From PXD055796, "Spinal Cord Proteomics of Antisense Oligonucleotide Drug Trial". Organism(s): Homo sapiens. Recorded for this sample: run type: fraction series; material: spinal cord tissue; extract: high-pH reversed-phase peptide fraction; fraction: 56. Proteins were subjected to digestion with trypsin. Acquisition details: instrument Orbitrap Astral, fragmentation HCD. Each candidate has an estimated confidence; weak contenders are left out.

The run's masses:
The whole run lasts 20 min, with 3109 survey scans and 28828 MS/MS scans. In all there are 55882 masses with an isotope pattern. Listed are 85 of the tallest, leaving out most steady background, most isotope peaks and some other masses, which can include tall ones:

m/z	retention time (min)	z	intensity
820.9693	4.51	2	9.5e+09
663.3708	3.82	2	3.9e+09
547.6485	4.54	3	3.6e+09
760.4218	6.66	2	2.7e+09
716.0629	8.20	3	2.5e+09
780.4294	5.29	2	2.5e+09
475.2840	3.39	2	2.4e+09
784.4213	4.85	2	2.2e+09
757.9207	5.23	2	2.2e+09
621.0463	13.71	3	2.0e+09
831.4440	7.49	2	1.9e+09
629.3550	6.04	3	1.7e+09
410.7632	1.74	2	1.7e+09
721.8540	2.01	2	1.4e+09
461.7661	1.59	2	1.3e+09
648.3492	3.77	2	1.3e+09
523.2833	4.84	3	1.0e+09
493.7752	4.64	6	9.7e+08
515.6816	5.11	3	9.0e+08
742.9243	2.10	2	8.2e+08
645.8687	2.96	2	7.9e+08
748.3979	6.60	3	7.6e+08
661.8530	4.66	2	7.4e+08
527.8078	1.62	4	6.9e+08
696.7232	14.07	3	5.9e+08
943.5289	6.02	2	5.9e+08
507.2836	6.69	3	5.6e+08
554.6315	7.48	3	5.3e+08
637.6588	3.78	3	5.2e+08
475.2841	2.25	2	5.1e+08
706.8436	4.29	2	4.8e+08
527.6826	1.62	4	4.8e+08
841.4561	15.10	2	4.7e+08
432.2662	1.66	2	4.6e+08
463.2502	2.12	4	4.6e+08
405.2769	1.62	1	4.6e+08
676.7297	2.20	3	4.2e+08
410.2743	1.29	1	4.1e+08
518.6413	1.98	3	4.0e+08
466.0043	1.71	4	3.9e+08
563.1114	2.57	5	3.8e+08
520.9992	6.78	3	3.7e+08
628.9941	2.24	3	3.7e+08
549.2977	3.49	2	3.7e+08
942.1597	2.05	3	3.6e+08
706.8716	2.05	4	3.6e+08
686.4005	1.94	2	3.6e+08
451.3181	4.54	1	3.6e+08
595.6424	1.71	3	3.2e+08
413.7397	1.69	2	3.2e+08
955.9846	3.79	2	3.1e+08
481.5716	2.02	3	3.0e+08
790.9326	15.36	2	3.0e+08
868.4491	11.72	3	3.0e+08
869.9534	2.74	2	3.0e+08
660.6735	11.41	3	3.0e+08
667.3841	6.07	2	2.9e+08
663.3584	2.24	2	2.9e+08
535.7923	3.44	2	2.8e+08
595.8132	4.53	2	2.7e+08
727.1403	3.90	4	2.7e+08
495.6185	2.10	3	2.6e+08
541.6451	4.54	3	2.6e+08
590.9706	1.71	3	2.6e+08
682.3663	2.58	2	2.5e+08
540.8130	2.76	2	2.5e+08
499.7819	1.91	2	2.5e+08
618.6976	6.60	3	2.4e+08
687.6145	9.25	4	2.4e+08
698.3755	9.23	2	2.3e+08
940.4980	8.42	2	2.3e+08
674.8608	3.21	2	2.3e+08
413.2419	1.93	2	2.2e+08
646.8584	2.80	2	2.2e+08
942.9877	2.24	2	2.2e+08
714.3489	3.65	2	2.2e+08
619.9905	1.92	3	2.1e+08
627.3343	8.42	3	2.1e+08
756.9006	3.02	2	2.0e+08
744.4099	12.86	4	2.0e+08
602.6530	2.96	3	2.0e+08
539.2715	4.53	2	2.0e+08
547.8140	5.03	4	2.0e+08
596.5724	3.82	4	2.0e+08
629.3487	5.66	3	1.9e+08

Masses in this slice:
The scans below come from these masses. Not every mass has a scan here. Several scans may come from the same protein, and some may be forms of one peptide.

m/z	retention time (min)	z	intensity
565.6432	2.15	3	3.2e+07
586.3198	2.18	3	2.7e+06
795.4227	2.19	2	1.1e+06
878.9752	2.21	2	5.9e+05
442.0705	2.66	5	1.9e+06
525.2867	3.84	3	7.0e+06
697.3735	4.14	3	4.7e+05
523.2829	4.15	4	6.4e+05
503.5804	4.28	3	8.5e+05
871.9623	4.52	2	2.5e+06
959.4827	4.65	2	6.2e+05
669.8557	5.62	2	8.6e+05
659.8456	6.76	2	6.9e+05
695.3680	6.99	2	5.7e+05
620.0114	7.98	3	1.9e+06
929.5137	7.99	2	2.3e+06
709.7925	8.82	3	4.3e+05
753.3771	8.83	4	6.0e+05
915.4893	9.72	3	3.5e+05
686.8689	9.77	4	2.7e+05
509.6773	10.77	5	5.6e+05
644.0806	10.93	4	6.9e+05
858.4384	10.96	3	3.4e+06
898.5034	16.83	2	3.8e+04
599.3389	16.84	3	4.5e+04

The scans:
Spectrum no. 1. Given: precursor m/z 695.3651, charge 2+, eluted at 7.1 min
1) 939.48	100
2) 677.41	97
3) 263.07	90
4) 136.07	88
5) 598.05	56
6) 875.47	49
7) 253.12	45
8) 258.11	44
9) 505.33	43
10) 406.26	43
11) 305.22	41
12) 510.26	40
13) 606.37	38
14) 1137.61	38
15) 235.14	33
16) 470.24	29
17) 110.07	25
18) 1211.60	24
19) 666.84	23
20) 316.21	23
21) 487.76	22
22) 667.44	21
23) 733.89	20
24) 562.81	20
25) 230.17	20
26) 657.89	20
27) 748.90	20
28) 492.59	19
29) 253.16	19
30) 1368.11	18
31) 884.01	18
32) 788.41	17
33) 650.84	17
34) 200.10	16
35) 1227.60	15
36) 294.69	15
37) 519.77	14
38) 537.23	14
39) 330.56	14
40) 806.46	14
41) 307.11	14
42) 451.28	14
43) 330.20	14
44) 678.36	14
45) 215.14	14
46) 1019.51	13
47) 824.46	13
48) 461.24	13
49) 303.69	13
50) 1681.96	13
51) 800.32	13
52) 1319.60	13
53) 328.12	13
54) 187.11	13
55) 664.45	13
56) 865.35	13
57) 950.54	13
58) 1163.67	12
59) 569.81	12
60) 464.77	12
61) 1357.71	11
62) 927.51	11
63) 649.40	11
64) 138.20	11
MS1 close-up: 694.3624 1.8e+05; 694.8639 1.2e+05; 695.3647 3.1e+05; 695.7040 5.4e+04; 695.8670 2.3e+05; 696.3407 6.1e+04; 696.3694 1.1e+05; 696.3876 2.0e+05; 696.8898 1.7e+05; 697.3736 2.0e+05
Likeliest peptide: (tmtpro)-TVTAM(ox)DVVYA (confidence 99%)
Peak assignments: 136.07: immonium Y, 253.12: y2, 305.22: whole tag, 406.26: b1, 505.33: b2, 606.37: b3, 677.41: b4, 824.46: b5, 939.48: b6, 1137.61: b8

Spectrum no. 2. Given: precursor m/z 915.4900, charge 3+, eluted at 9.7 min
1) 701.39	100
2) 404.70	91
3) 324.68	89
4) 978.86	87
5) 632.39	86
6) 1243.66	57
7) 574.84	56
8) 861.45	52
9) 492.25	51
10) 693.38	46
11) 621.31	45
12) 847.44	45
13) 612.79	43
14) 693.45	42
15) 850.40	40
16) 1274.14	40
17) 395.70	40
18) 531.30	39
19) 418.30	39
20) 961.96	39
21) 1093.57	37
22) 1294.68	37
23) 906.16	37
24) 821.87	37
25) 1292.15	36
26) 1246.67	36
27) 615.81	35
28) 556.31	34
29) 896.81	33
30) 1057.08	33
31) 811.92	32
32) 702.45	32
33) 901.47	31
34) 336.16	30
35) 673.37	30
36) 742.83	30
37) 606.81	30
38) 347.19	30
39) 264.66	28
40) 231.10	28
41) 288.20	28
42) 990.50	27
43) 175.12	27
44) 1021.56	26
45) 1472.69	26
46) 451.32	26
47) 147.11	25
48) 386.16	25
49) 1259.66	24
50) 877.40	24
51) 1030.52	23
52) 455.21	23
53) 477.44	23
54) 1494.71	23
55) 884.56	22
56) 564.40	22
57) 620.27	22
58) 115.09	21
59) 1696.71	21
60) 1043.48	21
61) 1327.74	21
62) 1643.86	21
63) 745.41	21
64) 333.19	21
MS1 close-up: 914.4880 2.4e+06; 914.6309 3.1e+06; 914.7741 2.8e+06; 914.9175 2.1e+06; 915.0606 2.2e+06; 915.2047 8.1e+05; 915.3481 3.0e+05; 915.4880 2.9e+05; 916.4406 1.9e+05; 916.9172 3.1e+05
Likeliest peptide: (tmtpro)-IVDRIDNDGDGFVTTEELK(tmtpro) (confidence 90%)
Peak assignments: 418.30: b1, 451.32: y1, 564.40: y2, 632.39: b3, 693.45: y3, 884.56: b5-NH3, 1327.74: y9

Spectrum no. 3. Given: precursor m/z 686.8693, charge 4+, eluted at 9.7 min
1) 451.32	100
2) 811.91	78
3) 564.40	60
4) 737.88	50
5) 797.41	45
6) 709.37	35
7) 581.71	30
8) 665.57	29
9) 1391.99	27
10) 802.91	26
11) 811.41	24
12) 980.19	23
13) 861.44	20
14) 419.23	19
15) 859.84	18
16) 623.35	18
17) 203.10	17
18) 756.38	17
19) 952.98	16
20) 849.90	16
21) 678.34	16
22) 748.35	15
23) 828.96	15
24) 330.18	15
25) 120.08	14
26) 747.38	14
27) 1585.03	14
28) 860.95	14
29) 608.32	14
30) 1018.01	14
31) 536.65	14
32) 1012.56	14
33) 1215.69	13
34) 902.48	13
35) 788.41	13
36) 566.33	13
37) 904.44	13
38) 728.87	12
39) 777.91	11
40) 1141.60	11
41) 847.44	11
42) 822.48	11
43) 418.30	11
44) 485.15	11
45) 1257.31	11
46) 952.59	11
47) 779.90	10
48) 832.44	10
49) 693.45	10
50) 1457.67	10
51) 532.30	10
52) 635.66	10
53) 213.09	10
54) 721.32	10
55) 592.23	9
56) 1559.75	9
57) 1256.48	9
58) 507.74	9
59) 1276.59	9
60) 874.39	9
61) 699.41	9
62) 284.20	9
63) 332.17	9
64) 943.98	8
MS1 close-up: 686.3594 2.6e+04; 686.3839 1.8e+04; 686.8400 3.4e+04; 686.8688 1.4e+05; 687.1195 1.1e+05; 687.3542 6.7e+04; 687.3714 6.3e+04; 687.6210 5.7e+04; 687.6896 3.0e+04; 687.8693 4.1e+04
The same neutral mass as scan 2, at another charge and at about the same time. Recurring here: that scan's b1, y1, y2 and y3.
Likeliest peptide: (tmtpro)-IVDRIDNDGDGFVTTEELK(tmtpro) (confidence 99%)
Peak assignments: 120.08: immonium F, 418.30: b1, 451.32: y1, 564.40: y2, 623.35: b8^2, 693.45: y3, 709.37: b10^2, 728.87: b11-H2O^2, 737.88: b11^2, 802.91: b12-NH3^2, 811.41: b12^2, 822.48: y4, 860.95: b13^2, 952.98: b15-H2O^2, 1018.01: b16-NH3^2

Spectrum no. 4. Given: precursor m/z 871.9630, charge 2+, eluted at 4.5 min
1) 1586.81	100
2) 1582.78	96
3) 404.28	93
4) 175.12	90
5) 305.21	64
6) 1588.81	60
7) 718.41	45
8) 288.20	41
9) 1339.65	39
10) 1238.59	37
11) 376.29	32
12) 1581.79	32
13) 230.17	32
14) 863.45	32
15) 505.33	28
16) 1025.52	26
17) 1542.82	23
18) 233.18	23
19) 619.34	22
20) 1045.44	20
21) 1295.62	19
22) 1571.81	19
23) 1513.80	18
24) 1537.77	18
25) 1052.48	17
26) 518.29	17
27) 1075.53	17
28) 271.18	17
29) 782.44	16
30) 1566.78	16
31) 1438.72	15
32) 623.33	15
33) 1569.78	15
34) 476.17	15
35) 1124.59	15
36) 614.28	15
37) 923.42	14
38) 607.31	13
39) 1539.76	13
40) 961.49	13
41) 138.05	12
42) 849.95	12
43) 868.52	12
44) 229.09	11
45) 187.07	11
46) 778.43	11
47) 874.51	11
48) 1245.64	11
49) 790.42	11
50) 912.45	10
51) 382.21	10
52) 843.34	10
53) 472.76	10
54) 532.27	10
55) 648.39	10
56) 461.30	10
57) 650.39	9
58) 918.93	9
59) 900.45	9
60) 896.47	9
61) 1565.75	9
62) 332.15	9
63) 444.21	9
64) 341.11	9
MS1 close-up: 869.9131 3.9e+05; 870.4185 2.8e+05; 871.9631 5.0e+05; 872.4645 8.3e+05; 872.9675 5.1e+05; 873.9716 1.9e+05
Likeliest peptide: (tmtpro)-VTYNNEVTTEIR (confidence 99%)
Peak assignments: 175.12: y1, 229.09: int. NN, 271.18: y2-NH3, 288.20: y2, 305.21: whole tag, 332.15: int. TTE, 376.29: a1, 404.28: b1, 444.21: int. NEVT, 505.33: b2, 518.29: y4, 619.34: y5, 650.39: b3-H2O, 718.41: y6, 782.44: b4, 863.45: p-NH3^2, 896.47: b5, 961.49: y8, 1025.52: b6, 1075.53: y9, 1124.59: b7, 1238.59: y10, 1339.65: y11

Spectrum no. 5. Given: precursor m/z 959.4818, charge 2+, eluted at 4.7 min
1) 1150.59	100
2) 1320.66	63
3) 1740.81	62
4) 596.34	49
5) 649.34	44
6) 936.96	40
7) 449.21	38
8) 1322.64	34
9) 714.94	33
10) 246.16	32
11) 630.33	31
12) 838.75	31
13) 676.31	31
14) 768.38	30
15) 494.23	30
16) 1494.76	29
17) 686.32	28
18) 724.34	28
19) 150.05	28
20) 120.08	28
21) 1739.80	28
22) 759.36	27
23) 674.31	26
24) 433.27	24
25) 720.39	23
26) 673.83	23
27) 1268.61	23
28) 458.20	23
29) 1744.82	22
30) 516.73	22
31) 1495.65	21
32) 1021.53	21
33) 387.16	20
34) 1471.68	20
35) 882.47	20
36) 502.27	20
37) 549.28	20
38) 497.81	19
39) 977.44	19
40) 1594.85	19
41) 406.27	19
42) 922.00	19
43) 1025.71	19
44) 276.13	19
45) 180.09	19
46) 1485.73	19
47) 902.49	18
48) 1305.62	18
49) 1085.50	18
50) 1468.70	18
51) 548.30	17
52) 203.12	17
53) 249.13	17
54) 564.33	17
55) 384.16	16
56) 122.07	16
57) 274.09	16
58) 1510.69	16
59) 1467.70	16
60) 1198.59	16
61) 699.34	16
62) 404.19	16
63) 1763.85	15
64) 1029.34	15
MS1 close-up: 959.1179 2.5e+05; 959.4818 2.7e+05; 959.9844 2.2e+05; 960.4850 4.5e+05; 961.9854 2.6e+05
Likeliest peptide: (tmtpro)-QYGDESTLAFQQAR (confidence 99%)
Peak assignments: 120.08: immonium F, 246.16: y2, 404.19: int. FQQ, 433.27: b1, 502.27: y4, 596.34: b2, 649.34: y5, 720.39: y6, 768.38: b4, 1021.53: y9, 1085.50: b7, 1150.59: y10, 1198.59: b8, 1305.62: y12-NH3, 1322.64: y12, 1467.70: y13-H2O, 1468.70: y13-H2O isotope

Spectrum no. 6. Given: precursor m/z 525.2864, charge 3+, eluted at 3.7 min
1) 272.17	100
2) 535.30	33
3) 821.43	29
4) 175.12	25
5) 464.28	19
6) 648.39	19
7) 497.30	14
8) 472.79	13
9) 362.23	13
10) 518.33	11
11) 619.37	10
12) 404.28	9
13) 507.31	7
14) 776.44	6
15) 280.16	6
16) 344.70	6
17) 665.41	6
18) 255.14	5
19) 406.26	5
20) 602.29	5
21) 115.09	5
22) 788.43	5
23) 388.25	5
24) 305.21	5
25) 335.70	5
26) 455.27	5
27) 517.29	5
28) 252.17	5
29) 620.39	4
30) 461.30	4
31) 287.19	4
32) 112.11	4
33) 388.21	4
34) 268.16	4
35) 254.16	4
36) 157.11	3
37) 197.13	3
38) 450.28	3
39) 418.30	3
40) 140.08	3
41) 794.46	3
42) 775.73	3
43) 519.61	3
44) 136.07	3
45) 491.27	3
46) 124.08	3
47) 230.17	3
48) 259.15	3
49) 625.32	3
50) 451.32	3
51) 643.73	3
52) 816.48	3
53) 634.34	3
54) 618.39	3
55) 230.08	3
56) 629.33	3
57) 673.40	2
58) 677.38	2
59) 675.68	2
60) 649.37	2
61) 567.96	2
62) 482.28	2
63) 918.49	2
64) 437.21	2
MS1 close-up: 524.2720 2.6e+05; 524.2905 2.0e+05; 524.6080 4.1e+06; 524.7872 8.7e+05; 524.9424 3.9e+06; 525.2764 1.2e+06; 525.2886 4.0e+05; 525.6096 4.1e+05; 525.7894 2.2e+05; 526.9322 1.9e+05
Likeliest peptide: (tmtpro)-TELQT(-h2o)ITNDPR (confidence 85%); else something unlisted (confidence 15%)
Peak assignments: 157.11: y1-H2O, 175.12: y1, 197.13: int. T(-h2o)I, 230.08: int. ND, 254.16: y2-H2O, 255.14: y2-NH3, 272.17: y2, 305.21: whole tag, 406.26: b1, 507.31: a2, 517.29: b2-H2O, 519.61: p-NH3^3, 535.30: b2, 602.29: y5, 620.39: a3, 648.39: b3, 776.44: b4

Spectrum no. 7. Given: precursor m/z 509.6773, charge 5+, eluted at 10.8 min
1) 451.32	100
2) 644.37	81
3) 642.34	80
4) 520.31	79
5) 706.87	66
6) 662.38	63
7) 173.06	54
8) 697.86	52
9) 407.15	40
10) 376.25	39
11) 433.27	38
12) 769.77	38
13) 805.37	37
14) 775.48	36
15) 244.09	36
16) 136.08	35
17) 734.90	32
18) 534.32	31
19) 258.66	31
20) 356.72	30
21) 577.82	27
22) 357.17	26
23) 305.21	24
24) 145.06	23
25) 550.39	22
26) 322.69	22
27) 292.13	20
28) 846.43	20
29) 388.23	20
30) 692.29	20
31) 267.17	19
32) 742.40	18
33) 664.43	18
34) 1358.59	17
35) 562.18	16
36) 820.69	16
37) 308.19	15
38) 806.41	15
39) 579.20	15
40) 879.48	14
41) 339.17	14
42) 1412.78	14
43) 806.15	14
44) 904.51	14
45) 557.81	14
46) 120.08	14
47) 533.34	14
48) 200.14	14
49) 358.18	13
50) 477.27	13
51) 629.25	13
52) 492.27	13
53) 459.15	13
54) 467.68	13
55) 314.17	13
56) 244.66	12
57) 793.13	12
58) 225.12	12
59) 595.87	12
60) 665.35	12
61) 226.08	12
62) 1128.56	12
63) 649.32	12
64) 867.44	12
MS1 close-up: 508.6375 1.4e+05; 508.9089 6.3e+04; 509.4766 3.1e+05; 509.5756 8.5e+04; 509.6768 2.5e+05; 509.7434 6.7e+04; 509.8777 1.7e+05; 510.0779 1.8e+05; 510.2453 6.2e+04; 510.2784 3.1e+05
Likeliest peptide: (tmtpro)-AGTQIENIEEDFRDGLK(tmtpro) at M+1 (confidence 99%)
Peak assignments: 120.08: immonium F, 145.06: int. DG-CO, 173.06: int. DG, 226.08: int. EN-H2O, 244.09: int. EN, 305.21: whole tag, 339.17: int. IEN-H2O, 357.17: int. IEN, 376.25: b1, 433.27: b2, 451.32: y1, 520.31: y6^2, 534.32: b3, 577.82: y7^2, 642.34: y8^2, 644.37: b4-H2O, 662.38: b4, 697.86: y9-H2O^2, 706.87: y9^2, 904.51: b6

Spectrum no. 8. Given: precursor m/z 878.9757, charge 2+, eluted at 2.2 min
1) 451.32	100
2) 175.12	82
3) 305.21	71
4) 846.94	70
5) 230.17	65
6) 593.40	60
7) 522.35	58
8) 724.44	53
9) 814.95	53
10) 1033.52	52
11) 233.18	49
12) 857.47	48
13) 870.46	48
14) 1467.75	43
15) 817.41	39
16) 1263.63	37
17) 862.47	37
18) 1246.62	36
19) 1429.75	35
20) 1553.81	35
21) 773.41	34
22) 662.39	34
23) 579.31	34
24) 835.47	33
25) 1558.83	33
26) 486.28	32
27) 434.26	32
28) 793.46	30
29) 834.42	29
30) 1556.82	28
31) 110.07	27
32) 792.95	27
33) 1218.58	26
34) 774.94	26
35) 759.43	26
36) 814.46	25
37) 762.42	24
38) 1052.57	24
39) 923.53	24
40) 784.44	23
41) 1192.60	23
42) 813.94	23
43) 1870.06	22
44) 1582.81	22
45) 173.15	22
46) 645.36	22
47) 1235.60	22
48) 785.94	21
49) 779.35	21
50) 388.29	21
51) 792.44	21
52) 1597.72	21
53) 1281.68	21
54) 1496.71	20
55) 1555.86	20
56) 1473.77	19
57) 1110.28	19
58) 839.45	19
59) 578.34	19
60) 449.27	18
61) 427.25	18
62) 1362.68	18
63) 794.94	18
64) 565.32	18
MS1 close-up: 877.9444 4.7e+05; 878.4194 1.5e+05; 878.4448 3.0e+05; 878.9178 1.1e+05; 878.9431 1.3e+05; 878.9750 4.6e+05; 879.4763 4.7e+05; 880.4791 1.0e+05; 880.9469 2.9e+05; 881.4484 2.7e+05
Likeliest peptide: (tmtpro)-ENR(cit)EAQMAAK(tmtpro) (confidence 90%); else (tmtpro)-EN(deam)REAQMAAK(tmtpro) (confidence 5%)
Peak assignments (first sequence): 305.21: whole tag, 434.26: b1, 451.32: y1, 522.35: y2, 593.40: y3, 724.44: y4, 834.42: b4, 870.46: p-NH3^2, 923.53: y6, 1033.52: b6, 1052.57: y7, 1218.58: b8-NH3, 1235.60: b8

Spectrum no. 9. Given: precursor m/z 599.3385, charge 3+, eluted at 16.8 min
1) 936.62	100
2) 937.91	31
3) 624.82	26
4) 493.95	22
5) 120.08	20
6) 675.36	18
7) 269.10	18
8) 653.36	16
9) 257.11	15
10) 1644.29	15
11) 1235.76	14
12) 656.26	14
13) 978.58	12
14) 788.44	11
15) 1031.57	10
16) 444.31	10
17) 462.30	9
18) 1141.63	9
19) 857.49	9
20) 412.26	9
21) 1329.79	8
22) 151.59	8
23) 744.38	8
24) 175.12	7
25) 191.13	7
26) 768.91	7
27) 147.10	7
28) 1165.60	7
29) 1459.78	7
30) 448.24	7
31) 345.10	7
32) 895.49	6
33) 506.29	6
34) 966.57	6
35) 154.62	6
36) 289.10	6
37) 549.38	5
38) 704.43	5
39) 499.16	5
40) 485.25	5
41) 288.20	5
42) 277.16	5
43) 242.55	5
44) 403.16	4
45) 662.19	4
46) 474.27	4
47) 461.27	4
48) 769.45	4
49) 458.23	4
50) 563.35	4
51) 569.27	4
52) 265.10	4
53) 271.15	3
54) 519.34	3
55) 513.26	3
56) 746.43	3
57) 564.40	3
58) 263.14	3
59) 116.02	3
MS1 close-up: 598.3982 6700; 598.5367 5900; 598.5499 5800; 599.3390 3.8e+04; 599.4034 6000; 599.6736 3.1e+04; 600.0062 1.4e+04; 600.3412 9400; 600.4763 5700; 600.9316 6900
Likeliest peptide: (tmtpro)-SNFLELIC(cam)QVLR (confidence 99%)
Peak assignments: 120.08: immonium F, 175.12: y1, 288.20: y2, 506.29: b2, 653.36: b3, 675.36: y5, 788.44: y6, 895.49: b5

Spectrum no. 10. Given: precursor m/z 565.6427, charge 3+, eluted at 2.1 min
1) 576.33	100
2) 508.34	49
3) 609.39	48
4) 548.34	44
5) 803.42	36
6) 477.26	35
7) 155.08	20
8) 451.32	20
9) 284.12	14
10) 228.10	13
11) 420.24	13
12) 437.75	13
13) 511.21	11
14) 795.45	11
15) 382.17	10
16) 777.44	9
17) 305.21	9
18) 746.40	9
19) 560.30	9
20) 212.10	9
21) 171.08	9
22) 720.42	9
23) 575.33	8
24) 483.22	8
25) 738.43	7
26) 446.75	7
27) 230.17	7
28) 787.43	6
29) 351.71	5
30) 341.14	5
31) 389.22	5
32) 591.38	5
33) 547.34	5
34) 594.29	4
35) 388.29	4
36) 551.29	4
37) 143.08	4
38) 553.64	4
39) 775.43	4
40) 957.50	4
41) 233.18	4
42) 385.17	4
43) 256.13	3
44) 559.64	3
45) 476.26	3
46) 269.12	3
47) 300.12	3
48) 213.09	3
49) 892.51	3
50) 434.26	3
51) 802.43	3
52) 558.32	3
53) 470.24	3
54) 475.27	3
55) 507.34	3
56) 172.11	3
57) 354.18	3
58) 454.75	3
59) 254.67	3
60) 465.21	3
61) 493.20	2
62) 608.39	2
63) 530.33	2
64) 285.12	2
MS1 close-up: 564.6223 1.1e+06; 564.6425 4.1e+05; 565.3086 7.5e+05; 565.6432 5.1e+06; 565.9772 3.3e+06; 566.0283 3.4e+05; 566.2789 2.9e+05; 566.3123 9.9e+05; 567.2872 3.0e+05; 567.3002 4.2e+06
Likeliest peptide: (tmtpro)-DGVP(ox)GGPGETGK(tmtpro) (confidence 75%); else something unlisted (confidence 25%)
Peak assignments: 143.08: int. P(ox)G-CO, 155.08: int. GP, 171.08: int. P(ox)G, 212.10: int. GGP, 228.10: int. P(ox)GG, 254.67: y2^2, 269.12: int. GGPG, 284.12: int. PGE, 305.21: whole tag, 341.14: int. GPGE, 382.17: int. P(ox)GGPG, 385.17: int. PGET, 389.22: y5-H2O^2, 420.24: b1, 437.75: y6-H2O^2, 446.75: y6^2, 451.32: y1, 475.27: y7^2, 477.26: b2, 508.34: y2, 511.21: int. P(ox)GGPGE, 548.34: a3, 551.29: y9-H2O^2, 558.32: b3-H2O, 559.64: p-H2O^3, 560.30: y9^2, 576.33: b3, 591.38: y3-H2O, 609.39: y3, 720.42: y4-H2O, 738.43: y4, 746.40: b5, 775.43: a6, 777.44: y5-H2O, 795.45: y5, 803.42: b6, 892.51: y6, 957.50: b8

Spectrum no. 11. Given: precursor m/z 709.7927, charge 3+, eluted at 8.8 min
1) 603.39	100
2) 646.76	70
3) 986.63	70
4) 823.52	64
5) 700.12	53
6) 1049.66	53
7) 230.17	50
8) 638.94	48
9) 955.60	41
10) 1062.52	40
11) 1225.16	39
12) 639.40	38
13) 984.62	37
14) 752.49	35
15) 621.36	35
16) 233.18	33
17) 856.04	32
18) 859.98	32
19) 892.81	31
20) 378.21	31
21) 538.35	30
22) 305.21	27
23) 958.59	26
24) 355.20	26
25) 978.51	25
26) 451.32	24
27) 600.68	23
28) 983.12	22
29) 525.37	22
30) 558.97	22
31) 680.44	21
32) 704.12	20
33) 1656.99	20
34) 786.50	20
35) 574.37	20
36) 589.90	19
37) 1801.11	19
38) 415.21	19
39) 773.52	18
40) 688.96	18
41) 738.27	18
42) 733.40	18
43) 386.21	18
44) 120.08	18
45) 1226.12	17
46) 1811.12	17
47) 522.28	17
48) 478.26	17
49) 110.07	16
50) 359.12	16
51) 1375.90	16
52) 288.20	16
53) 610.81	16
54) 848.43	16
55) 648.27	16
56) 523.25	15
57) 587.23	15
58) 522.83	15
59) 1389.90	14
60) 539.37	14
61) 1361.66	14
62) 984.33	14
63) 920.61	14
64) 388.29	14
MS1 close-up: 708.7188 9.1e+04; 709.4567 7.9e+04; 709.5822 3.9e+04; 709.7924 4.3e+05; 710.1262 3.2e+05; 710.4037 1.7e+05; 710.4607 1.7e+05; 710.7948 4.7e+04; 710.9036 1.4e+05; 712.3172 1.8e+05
Likeliest peptide: (tmtpro)-IK(tmtpro)NLQVALTSK(tmtpro) (confidence 99%)
Peak assignments: 451.32: y1, 538.35: y2, 539.37: b4^2, 603.39: b5^2, 639.40: y3, 704.12: p-NH3^3, 752.49: y4, 786.50: b9-H2O^2, 823.52: y5, 1375.90: b7

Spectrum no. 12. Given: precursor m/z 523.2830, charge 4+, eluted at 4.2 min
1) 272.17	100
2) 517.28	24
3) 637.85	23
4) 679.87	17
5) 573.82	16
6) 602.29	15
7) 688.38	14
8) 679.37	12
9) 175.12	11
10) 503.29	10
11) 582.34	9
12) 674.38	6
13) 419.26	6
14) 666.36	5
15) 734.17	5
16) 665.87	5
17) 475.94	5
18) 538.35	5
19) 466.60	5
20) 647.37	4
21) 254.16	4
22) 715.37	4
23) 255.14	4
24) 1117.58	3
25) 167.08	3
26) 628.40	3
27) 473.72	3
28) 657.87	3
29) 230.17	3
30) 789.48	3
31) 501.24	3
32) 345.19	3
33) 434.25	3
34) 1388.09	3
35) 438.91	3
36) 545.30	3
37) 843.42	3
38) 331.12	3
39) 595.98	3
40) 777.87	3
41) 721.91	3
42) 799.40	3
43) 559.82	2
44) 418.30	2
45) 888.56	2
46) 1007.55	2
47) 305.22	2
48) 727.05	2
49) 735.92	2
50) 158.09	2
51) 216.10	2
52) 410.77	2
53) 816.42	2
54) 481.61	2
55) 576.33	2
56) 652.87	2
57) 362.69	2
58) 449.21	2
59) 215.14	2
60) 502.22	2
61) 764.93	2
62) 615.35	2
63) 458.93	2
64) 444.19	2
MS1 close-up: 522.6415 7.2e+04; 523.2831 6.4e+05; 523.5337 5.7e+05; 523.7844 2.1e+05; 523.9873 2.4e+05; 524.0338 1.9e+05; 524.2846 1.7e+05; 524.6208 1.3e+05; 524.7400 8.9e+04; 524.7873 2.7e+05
Compared with scan 6, the neutral mass is about 516.27 Da heavier. Shared peaks include scan 6's y1, y2 and y5.
Likeliest peptide: (tmtpro)-NIDRTELQTITNDPR (confidence 99%)
Peak assignments: 158.09: y1-NH3, 175.12: y1, 215.14: int. TI, 216.10: int. TN, 254.16: y2-H2O, 255.14: y2-NH3, 272.17: y2, 331.12: int. TND, 419.26: b1, 501.24: y4, 502.22: int. DRTE, 517.28: b6^2, 573.82: b7^2, 602.29: y5, 637.85: b8^2, 647.37: b3, 679.37: b9-H2O^2, 679.87: b9-NH3^2, 688.38: b9^2, 715.37: y6, 799.40: y7-NH3, 816.42: y7

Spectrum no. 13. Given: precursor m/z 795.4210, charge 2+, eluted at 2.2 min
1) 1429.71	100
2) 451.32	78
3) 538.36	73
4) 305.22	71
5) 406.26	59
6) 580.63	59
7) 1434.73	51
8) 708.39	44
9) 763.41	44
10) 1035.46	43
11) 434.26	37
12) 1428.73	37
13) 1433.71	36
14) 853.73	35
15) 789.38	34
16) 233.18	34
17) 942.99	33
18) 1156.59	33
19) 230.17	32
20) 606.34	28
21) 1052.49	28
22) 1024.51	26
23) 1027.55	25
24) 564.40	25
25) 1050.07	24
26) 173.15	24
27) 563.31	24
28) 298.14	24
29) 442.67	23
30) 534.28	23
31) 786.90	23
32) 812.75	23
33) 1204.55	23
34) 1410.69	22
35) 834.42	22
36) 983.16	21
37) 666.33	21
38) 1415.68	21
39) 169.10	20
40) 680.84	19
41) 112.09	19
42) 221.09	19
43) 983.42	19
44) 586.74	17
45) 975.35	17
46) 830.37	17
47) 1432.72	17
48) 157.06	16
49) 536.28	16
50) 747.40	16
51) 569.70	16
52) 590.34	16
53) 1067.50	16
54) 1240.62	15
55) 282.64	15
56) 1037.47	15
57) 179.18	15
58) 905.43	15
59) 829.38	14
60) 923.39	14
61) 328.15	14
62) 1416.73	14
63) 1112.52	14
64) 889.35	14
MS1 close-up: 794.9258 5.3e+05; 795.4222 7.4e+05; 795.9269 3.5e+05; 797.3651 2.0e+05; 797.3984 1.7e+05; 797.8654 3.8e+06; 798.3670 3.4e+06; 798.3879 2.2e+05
Likeliest peptide: (tmtpro)-EENNNFSK(tmtpro) (confidence 98%)
Peak assignments: 305.22: whole tag, 406.26: a1, 434.26: b1, 451.32: y1, 538.36: y2, 563.31: b2, 786.90: p-NH3^2, 905.43: b5, 1024.51: a6, 1027.55: y6, 1035.46: b6-NH3, 1052.49: b6, 1156.59: y7

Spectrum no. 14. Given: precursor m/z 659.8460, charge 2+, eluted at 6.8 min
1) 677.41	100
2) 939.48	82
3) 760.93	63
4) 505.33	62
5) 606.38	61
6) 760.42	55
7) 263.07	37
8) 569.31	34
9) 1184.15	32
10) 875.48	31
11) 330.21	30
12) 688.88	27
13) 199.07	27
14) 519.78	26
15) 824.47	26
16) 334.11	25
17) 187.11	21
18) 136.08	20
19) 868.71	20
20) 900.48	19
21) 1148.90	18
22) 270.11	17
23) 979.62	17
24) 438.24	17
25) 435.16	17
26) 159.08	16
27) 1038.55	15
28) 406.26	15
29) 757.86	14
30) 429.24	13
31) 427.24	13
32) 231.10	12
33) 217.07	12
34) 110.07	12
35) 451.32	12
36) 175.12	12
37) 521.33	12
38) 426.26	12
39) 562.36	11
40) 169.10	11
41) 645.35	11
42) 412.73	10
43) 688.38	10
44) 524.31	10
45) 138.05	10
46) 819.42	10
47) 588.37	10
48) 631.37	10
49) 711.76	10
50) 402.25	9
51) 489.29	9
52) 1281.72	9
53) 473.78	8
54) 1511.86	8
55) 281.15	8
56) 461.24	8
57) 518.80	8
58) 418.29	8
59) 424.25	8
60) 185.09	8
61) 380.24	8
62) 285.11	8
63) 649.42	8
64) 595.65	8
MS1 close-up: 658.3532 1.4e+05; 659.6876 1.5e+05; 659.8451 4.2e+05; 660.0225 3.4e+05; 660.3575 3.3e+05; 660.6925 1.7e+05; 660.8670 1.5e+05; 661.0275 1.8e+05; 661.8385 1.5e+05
Against scan 1, the neutral mass is about 71.04 Da lighter. Shared peaks include that scan's b1, b2, b3, b4 and b6.
Likeliest peptide: (tmtpro)-TVTAM(ox)DVVY (confidence 99%)
Peak assignments: 136.08: immonium Y, 281.15: y2, 334.11: int. AM(ox)D, 406.26: b1, 435.16: int. TAM(ox)D, 505.33: b2, 588.37: b3-H2O, 606.38: b3, 649.42: a4, 677.41: b4, 875.48: b6-CH4SO, 939.48: b6, 1038.55: b7

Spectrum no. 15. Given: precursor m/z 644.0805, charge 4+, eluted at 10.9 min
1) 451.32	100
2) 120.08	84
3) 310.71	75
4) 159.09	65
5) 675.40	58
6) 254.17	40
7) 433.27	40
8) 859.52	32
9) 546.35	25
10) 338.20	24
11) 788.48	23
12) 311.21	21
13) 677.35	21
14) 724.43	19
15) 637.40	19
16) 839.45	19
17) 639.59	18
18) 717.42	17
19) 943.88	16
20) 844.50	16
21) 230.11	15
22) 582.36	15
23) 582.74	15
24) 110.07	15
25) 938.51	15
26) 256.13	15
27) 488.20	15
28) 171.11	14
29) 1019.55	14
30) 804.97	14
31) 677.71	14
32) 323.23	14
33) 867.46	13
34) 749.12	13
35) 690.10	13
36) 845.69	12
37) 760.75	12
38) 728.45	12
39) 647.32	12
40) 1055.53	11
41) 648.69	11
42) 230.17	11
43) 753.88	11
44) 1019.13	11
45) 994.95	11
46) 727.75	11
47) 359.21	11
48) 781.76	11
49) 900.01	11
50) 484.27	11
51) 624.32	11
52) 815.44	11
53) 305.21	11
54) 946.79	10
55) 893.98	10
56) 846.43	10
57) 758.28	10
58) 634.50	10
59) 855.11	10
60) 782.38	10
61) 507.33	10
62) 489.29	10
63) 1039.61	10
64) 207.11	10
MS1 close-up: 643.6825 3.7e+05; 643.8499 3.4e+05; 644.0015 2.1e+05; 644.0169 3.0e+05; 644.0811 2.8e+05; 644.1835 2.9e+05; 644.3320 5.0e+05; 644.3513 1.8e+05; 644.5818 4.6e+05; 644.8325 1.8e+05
Likeliest peptide: (tmtpro)-QLELAC(cam)ETQEEVDSWK(tmtpro) (confidence 99%)
Peak assignments: 159.09: immonium W, 305.21: whole tag, 433.27: b1, 451.32: y1, 488.20: int. ETQE, 546.35: b2, 637.40: y2, 639.59: p-H2O^4, 675.40: b3, 724.43: y3, 788.48: b4, 839.45: y4, 859.52: b5, 1019.55: b6

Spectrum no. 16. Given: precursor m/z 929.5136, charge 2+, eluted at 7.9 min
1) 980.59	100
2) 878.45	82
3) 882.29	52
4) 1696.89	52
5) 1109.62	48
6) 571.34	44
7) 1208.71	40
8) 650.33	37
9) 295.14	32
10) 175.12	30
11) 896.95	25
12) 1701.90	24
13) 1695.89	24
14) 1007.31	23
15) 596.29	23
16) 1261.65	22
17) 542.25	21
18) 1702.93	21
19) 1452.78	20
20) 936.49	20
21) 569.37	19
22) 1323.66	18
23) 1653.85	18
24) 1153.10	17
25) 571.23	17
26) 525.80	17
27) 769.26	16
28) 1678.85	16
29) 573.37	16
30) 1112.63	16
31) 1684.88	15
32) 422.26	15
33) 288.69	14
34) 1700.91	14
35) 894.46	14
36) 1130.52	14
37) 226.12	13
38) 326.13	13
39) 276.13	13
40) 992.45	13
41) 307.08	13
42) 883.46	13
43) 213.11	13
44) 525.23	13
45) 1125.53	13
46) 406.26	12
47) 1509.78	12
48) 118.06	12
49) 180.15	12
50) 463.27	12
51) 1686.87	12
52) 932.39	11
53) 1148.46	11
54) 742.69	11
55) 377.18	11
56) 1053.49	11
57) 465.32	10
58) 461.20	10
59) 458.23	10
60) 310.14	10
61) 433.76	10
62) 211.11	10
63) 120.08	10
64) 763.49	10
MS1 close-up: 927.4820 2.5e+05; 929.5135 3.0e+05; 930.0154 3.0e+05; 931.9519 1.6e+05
Likeliest peptide: (tmtpro)-TEDVEPQSVPLLAR (confidence 90%)
Peak assignments: 175.12: y1, 406.26: b1, 433.76: y8-NH3^2, 569.37: y5, 650.33: b3, 878.45: b5, 980.59: y9, 1109.62: y10, 1208.71: y11, 1452.78: y13

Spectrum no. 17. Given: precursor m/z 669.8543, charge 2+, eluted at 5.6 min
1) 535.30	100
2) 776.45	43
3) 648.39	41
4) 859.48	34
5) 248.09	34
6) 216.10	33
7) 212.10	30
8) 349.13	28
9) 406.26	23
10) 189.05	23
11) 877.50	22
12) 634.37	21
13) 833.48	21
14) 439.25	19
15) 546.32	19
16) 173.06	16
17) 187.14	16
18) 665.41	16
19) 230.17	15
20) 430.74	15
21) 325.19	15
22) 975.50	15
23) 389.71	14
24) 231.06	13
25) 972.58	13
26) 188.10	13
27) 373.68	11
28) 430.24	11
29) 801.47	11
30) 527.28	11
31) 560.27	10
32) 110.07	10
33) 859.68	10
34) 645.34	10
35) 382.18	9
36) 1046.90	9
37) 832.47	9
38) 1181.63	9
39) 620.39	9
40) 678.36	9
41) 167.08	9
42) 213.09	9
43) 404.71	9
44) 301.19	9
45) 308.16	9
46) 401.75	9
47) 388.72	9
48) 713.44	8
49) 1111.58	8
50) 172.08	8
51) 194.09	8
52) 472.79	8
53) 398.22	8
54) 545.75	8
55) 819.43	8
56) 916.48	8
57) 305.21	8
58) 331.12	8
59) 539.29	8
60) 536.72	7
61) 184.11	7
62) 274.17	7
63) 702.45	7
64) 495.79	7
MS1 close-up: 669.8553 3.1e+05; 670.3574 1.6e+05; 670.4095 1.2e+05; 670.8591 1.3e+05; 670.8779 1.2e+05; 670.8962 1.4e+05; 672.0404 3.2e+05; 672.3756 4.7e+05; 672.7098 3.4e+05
Against scan 6, this peptide measures about 235.14 Da lighter. Shared peaks include scan 6's b1, b2, b3 and b4.
Likeliest peptide: (tmtpro)-TELQTITND (confidence 99%)
Peak assignments: 231.06: y2-NH3, 248.09: y2, 305.21: whole tag, 331.12: y3-H2O, 349.13: y3, 406.26: b1, 535.30: b2, 620.39: a3, 648.39: b3, 776.45: b4, 859.48: b5-H2O, 877.50: b5, 972.58: b6-H2O

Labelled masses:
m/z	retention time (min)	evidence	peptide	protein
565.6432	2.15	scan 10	(tmtpro)-DGVP(ox)GGPGETGK(tmtpro) (uncertain)	COL6A3, if the peptide is right
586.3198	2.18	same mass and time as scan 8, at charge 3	(tmtpro)-ENR(cit)EAQMAAK(tmtpro) (site uncertain)	STMN1
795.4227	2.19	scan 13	(tmtpro)-EENNNFSK(tmtpro)	STMN1 (or a close relative)
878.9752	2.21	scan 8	(tmtpro)-ENR(cit)EAQMAAK(tmtpro) (site uncertain)	STMN1
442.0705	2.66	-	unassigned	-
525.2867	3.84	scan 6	(tmtpro)-TELQT(-h2o)ITNDPR	COL6A3
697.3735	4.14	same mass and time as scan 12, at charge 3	(tmtpro)-NIDRTELQTITNDPR	COL6A3
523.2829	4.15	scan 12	(tmtpro)-NIDRTELQTITNDPR	COL6A3
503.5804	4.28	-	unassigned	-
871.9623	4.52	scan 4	(tmtpro)-VTYNNEVTTEIR	COL6A3
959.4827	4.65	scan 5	(tmtpro)-QYGDESTLAFQQAR	PI4KA (or a close relative)
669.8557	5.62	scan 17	(tmtpro)-TELQTITND	COL6A3
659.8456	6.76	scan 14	(tmtpro)-TVTAM(ox)DVVY	H4C1
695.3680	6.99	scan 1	(tmtpro)-TVTAM(ox)DVVYA	H4C1
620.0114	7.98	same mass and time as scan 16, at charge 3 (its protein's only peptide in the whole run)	(tmtpro)-TEDVEPQSVPLLAR	PTPRA (rests on one peptide)
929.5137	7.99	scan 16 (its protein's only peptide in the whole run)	(tmtpro)-TEDVEPQSVPLLAR	PTPRA (rests on one peptide)
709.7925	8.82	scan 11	(tmtpro)-IK(tmtpro)NLQVALTSK(tmtpro)	COL6A3
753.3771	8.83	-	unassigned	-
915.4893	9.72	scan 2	(tmtpro)-IVDRIDNDGDGFVTTEELK(tmtpro)	RCN1
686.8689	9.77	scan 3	(tmtpro)-IVDRIDNDGDGFVTTEELK(tmtpro)	RCN1
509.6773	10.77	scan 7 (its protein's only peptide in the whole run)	(tmtpro)-AGTQIENIEEDFRDGLK(tmtpro) at M+1	ACTN1 (rests on one peptide)
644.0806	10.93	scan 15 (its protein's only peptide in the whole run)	(tmtpro)-QLELAC(cam)ETQEEVDSWK(tmtpro)	DNM1 (rests on one peptide)
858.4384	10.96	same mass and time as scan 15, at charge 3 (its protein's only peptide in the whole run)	(tmtpro)-QLELAC(cam)ETQEEVDSWK(tmtpro)	DNM1 (rests on one peptide)
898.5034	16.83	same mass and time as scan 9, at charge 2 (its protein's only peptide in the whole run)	(tmtpro)-SNFLELIC(cam)QVLR	ZNFX1 (rests on one peptide)
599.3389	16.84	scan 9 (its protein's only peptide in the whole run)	(tmtpro)-SNFLELIC(cam)QVLR	ZNFX1 (rests on one peptide)

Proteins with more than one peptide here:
- Scans 1 and 14: 2 peptides of Histone H4 (H4C1, P62805). These scans cover residues 81-90 of its 103 residues.
- Scans 4, 6, 11, 12 and 17: 5 peptides of Collagen alpha-3(VI) chain (COL6A3, P12111). These scans cover residues 1577-1591, 2448-2459 and 2473-2483 of its 3177 residues. Scan 10 may belong here too.
- Scans 8 and 13: 2 peptides of Stathmin (STMN1, P16949). These scans cover residues 88-95 and 110-119 of its 149 residues. 1 of the peptides could also come from a close relative.